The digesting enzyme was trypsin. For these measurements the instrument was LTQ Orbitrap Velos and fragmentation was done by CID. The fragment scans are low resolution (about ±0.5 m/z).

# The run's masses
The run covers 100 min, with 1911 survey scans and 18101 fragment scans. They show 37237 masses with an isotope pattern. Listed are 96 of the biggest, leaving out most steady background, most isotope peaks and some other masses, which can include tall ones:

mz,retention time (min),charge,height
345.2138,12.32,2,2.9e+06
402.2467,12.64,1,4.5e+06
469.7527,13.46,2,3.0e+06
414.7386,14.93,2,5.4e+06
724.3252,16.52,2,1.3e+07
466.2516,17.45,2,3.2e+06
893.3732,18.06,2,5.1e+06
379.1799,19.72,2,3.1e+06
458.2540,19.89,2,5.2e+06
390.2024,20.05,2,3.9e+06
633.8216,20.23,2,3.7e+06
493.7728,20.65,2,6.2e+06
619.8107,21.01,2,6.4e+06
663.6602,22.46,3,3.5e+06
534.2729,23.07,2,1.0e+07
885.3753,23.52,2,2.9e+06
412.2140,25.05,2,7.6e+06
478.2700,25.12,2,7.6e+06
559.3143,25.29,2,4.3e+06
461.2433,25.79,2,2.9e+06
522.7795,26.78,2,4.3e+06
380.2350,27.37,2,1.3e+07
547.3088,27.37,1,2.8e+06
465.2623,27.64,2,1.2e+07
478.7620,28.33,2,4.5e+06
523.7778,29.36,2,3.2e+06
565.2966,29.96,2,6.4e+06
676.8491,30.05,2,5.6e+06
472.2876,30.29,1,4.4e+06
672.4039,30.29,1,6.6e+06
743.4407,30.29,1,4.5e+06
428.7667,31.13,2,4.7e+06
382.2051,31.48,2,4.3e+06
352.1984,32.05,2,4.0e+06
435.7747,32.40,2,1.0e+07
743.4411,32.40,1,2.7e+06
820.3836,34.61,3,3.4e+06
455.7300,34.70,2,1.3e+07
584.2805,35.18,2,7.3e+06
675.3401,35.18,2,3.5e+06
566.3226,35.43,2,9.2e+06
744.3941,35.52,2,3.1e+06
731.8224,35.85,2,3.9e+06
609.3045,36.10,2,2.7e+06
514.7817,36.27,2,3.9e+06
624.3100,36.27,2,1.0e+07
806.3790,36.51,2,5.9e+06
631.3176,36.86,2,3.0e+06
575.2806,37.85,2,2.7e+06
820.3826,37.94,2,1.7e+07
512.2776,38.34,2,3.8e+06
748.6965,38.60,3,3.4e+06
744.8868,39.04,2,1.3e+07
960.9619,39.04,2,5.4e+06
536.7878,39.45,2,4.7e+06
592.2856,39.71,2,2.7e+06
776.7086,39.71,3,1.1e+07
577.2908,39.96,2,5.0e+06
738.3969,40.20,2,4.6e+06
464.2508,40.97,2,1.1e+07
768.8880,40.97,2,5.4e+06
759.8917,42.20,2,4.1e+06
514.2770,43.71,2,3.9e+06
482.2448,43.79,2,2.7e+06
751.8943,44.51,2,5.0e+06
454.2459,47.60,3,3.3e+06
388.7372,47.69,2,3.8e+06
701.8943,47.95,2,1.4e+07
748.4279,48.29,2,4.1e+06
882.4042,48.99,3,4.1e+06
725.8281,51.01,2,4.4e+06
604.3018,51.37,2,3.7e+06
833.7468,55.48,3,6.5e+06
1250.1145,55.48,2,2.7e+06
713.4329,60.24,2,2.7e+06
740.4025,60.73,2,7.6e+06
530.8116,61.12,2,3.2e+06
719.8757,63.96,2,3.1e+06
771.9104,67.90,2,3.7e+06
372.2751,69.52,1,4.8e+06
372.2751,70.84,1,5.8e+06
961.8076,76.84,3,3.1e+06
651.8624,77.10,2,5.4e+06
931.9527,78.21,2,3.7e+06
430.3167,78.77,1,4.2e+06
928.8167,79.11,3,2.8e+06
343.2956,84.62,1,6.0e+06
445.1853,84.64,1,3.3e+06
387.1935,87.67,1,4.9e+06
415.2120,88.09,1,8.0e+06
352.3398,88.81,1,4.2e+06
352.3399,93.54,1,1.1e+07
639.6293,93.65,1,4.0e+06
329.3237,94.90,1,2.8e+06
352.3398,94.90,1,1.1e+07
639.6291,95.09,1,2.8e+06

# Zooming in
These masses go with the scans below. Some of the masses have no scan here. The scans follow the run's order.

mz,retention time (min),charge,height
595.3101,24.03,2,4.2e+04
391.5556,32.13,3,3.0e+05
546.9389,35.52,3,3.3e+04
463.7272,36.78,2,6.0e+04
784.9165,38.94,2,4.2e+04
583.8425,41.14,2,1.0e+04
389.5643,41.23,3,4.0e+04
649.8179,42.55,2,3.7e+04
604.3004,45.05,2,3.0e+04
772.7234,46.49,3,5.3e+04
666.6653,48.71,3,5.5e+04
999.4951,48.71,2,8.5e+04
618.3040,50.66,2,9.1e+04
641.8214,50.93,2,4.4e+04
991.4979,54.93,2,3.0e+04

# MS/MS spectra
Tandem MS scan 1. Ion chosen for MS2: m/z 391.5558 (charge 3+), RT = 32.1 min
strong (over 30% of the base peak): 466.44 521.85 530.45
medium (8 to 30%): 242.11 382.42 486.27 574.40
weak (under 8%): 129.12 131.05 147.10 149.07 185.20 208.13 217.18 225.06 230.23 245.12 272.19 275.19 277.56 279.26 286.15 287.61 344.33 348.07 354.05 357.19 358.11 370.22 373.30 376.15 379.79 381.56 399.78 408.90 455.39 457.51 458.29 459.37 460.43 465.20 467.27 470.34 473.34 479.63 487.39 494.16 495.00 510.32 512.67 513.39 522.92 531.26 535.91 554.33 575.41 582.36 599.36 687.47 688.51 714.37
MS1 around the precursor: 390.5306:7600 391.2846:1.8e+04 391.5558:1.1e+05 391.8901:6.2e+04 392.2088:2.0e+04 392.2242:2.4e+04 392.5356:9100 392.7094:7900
Interpretation: QIDEDKAILK, likely
What each peak is: {"b2-NH3": 225.06, "b2": 242.11, "y6 2+": 344.33, "y3": 373.30, "y7 2+": 408.90, "y8 2+": 466.44, "b4": 486.27, "b4 isotope": 487.39, "y6": 687.47, "y6 isotope": 688.51}

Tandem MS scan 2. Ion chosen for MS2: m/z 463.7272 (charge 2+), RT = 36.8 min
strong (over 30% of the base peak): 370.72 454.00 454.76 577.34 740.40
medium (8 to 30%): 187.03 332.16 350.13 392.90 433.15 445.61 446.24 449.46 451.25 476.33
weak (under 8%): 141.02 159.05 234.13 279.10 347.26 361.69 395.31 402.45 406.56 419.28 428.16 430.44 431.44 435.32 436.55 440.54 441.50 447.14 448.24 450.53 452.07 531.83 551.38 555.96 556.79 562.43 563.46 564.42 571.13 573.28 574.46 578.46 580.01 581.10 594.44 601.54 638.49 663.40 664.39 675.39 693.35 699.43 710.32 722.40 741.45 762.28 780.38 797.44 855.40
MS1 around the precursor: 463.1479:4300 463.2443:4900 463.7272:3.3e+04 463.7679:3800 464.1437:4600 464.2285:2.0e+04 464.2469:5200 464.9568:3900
Interpretation: ADYTLSEK, probable
What each peak is: {"a2": 159.05, "b2": 187.03, "b3-H2O": 332.16, "b3": 350.13, "y6 2+": 370.72, "b4-H2O": 433.15, "b4": 451.25, "precursor-H2O 2+": 454.76, "y4": 476.33, "y5": 577.34, "y5 isotope": 578.46, "y6-H2O": 722.40, "y6": 740.40, "y6 isotope": 741.45, "b7-H2O": 762.28, "b7": 780.38, "y7": 855.40}

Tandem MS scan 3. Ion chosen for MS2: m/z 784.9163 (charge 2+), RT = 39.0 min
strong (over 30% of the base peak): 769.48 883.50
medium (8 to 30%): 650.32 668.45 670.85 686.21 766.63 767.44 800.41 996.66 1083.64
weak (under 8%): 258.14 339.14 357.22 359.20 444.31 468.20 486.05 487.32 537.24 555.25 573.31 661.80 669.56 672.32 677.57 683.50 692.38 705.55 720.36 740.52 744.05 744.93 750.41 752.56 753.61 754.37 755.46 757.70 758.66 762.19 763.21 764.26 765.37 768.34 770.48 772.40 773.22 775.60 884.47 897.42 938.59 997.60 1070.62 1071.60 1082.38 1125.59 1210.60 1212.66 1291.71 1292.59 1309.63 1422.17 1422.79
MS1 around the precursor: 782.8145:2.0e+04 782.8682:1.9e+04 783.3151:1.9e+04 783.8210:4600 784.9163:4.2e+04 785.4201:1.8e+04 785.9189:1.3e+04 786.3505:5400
Interpretation: EVQESLNPGQQVIK, confident
What each peak is: {"b3-H2O": 339.14, "b3": 357.22, "y3": 359.20, "b4-H2O": 468.20, "y4": 487.32, "b5-H2O": 555.25, "b5": 573.31, "b6-H2O": 668.45, "b6-H2O isotope": 669.56, "y12 2+": 670.85, "y6": 672.32, "b6": 686.21, "y7": 769.48, "y7 isotope": 770.48, "a7": 772.40, "b7": 800.41, "y8": 883.50, "y8 isotope": 884.47, "b8": 897.42, "y9": 996.66, "y9 isotope": 997.60, "y10": 1083.64, "b11": 1210.60, "y11": 1212.66, "b12-H2O": 1291.71, "b12": 1309.63}

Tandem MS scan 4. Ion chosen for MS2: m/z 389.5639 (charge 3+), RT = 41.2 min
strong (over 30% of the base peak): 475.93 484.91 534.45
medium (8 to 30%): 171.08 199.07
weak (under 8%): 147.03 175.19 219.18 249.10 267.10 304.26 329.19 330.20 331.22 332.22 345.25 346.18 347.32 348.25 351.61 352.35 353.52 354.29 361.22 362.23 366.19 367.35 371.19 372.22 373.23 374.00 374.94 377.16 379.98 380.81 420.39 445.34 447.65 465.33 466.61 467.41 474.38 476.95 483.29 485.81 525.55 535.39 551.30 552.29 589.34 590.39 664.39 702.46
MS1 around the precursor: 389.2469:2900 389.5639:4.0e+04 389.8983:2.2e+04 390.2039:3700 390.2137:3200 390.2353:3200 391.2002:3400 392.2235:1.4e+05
Interpretation: VVEHIDLTLK, confident
What each peak is: {"a2": 171.08, "b2": 199.07, "b6 2+": 347.32, "y3": 361.22, "y7 2+": 420.39, "b4": 465.33, "y4": 474.38, "y8-H2O 2+": 475.93, "y8 2+": 484.91, "y9 2+": 534.45, "y5": 589.34, "y5 isotope": 590.39, "y6": 702.46}

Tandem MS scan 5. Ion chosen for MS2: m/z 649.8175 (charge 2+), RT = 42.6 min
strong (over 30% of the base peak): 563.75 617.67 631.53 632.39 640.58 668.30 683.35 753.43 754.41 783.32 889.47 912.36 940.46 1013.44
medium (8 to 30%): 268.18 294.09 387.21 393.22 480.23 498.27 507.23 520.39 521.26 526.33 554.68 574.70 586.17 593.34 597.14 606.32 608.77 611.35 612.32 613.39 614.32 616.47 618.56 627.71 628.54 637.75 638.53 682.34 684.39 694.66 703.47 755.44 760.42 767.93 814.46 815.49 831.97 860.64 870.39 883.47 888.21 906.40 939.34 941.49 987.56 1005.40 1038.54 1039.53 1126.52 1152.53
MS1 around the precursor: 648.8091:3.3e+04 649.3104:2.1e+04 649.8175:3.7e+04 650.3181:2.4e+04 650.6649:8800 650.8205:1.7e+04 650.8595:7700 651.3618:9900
Interpretation: ATITEDFQVM(+15.99)K, confident
What each peak is: {"b3-H2O": 268.18, "y2": 294.09, "b4": 387.21, "y3": 393.22, "b5-H2O": 498.27, "y8 2+": 507.23, "y4": 521.26, "y9 2+": 563.75, "precursor-H2O 2+": 640.58, "y5": 668.30, "b7-H2O": 760.42, "y6": 783.32, "b8": 906.40, "y7": 912.36, "b9-H2O": 987.56, "b9": 1005.40, "y8": 1013.44, "y9": 1126.52, "b10": 1152.53}

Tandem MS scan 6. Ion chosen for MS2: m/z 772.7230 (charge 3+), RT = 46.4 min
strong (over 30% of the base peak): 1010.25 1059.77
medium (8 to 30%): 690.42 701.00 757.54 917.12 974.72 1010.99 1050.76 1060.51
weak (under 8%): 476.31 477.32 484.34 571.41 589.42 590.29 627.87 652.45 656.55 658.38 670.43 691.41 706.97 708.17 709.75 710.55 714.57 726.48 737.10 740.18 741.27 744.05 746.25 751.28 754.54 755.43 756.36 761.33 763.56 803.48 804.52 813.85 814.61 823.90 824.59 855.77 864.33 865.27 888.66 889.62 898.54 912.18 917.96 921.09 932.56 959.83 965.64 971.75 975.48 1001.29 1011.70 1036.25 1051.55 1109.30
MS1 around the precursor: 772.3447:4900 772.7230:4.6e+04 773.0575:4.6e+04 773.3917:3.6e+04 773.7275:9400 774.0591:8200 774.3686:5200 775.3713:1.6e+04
Interpretation: VVVADGEVEDENKEITLTEAR, confident
What each peak is: {"y4": 476.31, "y4 isotope": 477.32, "y5": 589.42, "y5 isotope": 590.29, "b7": 670.43, "y6": 690.42, "y6 isotope": 691.41, "y12-H2O 2+ or y19-H2O 3+": 701.00, "b14 2+": 757.54, "y7": 803.48, "y7 isotope": 804.52, "y14 2+": 823.90, "y15 2+": 888.66, "y16 2+": 917.12, "b17 2+": 921.09, "b18 2+": 971.75, "y17 2+": 974.72, "y18 2+": 1010.25, "y19-H2O 2+": 1050.76, "y19 2+": 1059.77, "y9": 1060.51, "y20 2+": 1109.30}

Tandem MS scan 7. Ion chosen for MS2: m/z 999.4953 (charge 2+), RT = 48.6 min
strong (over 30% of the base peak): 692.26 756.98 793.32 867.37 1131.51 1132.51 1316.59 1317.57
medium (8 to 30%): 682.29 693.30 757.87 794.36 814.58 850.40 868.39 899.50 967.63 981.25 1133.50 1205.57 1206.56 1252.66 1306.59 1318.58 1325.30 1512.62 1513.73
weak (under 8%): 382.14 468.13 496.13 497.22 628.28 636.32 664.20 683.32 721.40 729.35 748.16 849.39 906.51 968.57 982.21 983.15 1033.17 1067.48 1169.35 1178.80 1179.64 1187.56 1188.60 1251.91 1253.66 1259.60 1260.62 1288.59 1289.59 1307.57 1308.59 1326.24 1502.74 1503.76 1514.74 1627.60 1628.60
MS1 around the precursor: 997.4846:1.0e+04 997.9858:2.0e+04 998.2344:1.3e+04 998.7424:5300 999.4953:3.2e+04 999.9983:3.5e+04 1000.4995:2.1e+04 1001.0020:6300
Interpretation: EAGIDPVGQPQITPVSM(+15.99)DK, confident
What each peak is: {"b5-H2O": 468.13, "y4": 496.13, "b7-H2O": 664.20, "b7": 682.29, "b7 isotope": 683.32, "y6": 692.26, "y6 isotope": 693.30, "b8-H2O": 721.40, "y14 2+": 756.98, "y7": 793.32, "y7 isotope": 794.36, "y15 2+": 814.58, "b9-H2O": 849.39, "b9-NH3": 850.40, "b9": 867.37, "b9 isotope": 868.39, "y17 2+": 899.50, "y8": 906.51, "y10": 1131.51, "y10 isotope": 1132.51, "b12-H2O": 1187.56, "b12-NH3": 1188.60, "b12": 1205.57, "b12 isotope": 1206.56, "y11": 1259.60, "y11 isotope": 1260.62, "b13-H2O": 1288.59, "b13": 1306.59, "b13 isotope": 1307.57, "y12": 1316.59, "y12 isotope": 1317.57, "b15": 1502.74, "b15 isotope": 1503.76, "y14": 1512.62, "y14 isotope": 1513.73, "y15": 1627.60, "y15 isotope": 1628.60}

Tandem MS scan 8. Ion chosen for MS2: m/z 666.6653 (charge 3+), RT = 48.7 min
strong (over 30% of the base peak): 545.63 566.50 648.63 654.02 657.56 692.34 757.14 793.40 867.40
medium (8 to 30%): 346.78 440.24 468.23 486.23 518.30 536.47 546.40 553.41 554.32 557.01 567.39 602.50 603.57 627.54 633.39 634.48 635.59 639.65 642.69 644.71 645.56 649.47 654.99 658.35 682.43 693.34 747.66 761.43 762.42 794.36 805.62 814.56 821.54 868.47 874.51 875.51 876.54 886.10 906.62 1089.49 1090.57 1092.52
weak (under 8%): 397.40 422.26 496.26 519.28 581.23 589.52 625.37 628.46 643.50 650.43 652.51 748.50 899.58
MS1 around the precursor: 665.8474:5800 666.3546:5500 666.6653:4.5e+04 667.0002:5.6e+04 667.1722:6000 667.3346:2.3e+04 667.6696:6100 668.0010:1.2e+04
Same neutral mass as scan 7, at another charge and at about the same time. The peaks in common include scan 7's b9, y4, y6, y7, y8, y14 2+, y15 2+ and y17 2+.
Interpretation: EAGIDPVGQPQITPVSM(+15.99)DK, confident
What each peak is: {"y6 2+": 346.78, "y7 2+": 397.40, "b5-H2O": 468.23, "b5": 486.23, "y4": 496.26, "y10 2+": 566.50, "b12 2+": 603.57, "b13 2+": 654.02, "b7": 682.43, "y6": 692.34, "y6 isotope": 693.34, "y14 2+": 757.14, "y7": 793.40, "y7 isotope": 794.36, "y15 2+": 814.56, "b9": 867.40, "b9 isotope": 868.47, "y17 2+": 899.58, "y8": 906.62, "b11": 1092.52}

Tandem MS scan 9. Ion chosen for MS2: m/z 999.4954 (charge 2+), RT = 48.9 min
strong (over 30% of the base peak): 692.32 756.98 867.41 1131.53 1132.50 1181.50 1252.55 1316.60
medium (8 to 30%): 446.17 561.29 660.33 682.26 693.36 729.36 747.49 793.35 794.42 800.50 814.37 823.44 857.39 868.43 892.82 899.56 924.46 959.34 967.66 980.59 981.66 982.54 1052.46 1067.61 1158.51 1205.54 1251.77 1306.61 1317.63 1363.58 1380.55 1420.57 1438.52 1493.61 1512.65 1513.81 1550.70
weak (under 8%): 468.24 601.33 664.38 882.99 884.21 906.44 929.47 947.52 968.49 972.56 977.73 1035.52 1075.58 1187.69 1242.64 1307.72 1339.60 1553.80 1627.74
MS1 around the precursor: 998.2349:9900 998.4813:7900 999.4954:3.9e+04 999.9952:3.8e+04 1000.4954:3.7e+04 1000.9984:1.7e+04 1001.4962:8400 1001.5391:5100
The same precursor as scan 7 and at about the same time. Shared peaks include that scan's y8, y10, y12, y14, y14 2+, y15, y15 2+ and y17 2+.
Interpretation: EAGIDPVGQPQITPVSM(+15.99)DK, probable
What each peak is: {"b5-H2O": 468.24, "b7-H2O": 664.38, "b7": 682.26, "y6": 692.32, "y6 isotope": 693.36, "y14 2+": 756.98, "y7": 793.35, "y7 isotope": 794.42, "y15 2+": 814.37, "b9": 867.41, "b9 isotope": 868.43, "y17 2+": 899.56, "y8": 906.44, "b10-NH3": 947.52, "b11-NH3": 1075.58, "y10": 1131.53, "y10 isotope": 1132.50, "b12-H2O": 1187.69, "b12": 1205.54, "y11-NH3": 1242.64, "b13": 1306.61, "b13 isotope": 1307.72, "y12": 1316.60, "y12 isotope": 1317.63, "y14": 1512.65, "y14 isotope": 1513.81, "y15": 1627.74}

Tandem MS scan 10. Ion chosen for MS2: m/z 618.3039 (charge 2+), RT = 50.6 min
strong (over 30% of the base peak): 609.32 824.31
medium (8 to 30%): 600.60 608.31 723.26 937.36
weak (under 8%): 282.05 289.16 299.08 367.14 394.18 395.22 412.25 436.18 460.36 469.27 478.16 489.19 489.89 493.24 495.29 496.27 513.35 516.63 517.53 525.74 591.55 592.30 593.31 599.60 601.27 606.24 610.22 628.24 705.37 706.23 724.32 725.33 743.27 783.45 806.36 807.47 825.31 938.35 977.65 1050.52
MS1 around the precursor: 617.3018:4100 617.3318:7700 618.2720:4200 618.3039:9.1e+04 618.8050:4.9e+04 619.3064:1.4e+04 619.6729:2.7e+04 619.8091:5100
Interpretation: QGLLTDN(+0.98)GFNR, confident
What each peak is: {"y2": 289.16, "b3": 299.08, "b4-NH3": 395.22, "b4": 412.25, "y3": 436.18, "y8 2+": 469.27, "y4": 493.24, "b5-NH3": 496.27, "y5": 608.31, "precursor-H2O 2+": 609.32, "y6": 723.26, "y6 isotope": 724.32, "b7": 743.27, "y7-H2O": 806.36, "y7-H2O isotope": 807.47, "y7": 824.31, "y7 isotope": 825.31, "y8": 937.36, "y8 isotope": 938.35}

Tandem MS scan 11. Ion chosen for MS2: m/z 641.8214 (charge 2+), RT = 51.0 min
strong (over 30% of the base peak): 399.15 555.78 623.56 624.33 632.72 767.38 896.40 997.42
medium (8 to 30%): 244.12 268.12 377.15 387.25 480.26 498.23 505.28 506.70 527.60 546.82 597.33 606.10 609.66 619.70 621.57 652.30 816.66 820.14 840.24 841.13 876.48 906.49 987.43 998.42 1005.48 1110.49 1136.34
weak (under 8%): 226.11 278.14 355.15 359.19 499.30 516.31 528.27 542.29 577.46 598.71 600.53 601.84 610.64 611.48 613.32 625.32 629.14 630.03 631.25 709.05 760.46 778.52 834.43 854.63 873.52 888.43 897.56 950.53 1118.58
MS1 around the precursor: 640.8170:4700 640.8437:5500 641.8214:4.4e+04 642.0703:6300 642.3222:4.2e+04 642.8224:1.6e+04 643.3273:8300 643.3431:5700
Compared with scan 5, the neutral mass is about 15.99 Da lighter. Recurring here: that scan's b4, b8 and b9. Moved by the same mass: that scan's y2 to 278.14, y3 to 377.15, y4 to 505.28, y5 to 652.30, y6 to 767.38.
Interpretation: ATITEDFQVMK, confident
What each peak is: {"b3-H2O": 268.12, "y2": 278.14, "y3": 377.15, "b4": 387.25, "b5-H2O": 498.23, "y4": 505.28, "b5": 516.31, "y9-H2O 2+": 546.82, "y9 2+": 555.78, "y10-H2O 2+": 597.33, "b6-H2O": 613.32, "b6": 631.25, "precursor-H2O 2+": 632.72, "y5": 652.30, "b7-H2O": 760.46, "y6": 767.38, "b8-H2O": 888.43, "y7": 896.40, "y7 isotope": 897.56, "b8": 906.49, "b9-H2O": 987.43, "y8": 997.42, "y8 isotope": 998.42, "b9": 1005.48, "y9": 1110.49, "b10-H2O": 1118.58}

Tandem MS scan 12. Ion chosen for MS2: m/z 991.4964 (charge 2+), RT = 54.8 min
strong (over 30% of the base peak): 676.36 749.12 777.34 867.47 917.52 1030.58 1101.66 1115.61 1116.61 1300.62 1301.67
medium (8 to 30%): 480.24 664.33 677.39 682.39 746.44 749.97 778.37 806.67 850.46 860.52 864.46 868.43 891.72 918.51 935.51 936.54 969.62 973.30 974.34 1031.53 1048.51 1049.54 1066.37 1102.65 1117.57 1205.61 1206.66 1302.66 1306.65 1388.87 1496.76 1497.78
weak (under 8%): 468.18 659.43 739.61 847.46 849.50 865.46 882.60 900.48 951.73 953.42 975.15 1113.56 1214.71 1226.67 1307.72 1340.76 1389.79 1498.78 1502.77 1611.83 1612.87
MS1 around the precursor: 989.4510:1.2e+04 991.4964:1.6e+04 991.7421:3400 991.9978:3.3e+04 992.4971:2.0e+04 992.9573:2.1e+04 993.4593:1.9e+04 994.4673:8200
Relative to scan 8, this peptide measures about 16.00 Da lighter. Shared peaks include that scan's b7 and b9. Moved by the same mass, divided by the ion's charge: scan 8's y4 to 480.24, y6 to 676.36, y7 to 777.34, y14 2+ to 749.12, y15 2+ to 806.67.
Interpretation: EAGIDPVGQPQITPVSMDK, confident
What each peak is: {"b5-H2O": 468.18, "y4": 480.24, "y6-NH3": 659.43, "b7-H2O": 664.33, "y6": 676.36, "y6 isotope": 677.39, "b7": 682.39, "y14 2+": 749.12, "y7": 777.34, "y7 isotope": 778.37, "y15 2+": 806.67, "b9-H2O": 849.50, "b9-NH3": 850.46, "b9": 867.47, "b9 isotope": 868.43, "y17-H2O 2+": 882.60, "y17 2+": 891.72, "y10": 1115.61, "y10 isotope": 1116.61, "b12": 1205.61, "b12 isotope": 1206.66, "y11-NH3": 1226.67, "y12": 1300.62, "y12 isotope": 1301.67, "b13": 1306.65, "b13 isotope": 1307.72, "y14": 1496.76, "y14 isotope": 1497.78, "b15": 1502.77, "y15": 1611.83, "y15 isotope": 1612.87}

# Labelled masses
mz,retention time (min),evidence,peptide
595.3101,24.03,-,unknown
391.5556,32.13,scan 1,QIDEDKAILK (uncertain)
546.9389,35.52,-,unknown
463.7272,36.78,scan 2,ADYTLSEK
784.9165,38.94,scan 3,EVQESLNPGQQVIK
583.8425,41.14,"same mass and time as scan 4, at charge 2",VVEHIDLTLK
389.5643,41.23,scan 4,VVEHIDLTLK
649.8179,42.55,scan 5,ATITEDFQVM(+15.99)K
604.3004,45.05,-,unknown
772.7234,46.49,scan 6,VVVADGEVEDENKEITLTEAR
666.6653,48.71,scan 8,EAGIDPVGQPQITPVSM(+15.99)DK
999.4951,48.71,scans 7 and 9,EAGIDPVGQPQITPVSM(+15.99)DK
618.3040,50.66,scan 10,QGLLTDN(+0.98)GFNR
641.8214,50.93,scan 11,ATITEDFQVMK
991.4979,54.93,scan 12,EAGIDPVGQPQITPVSMDK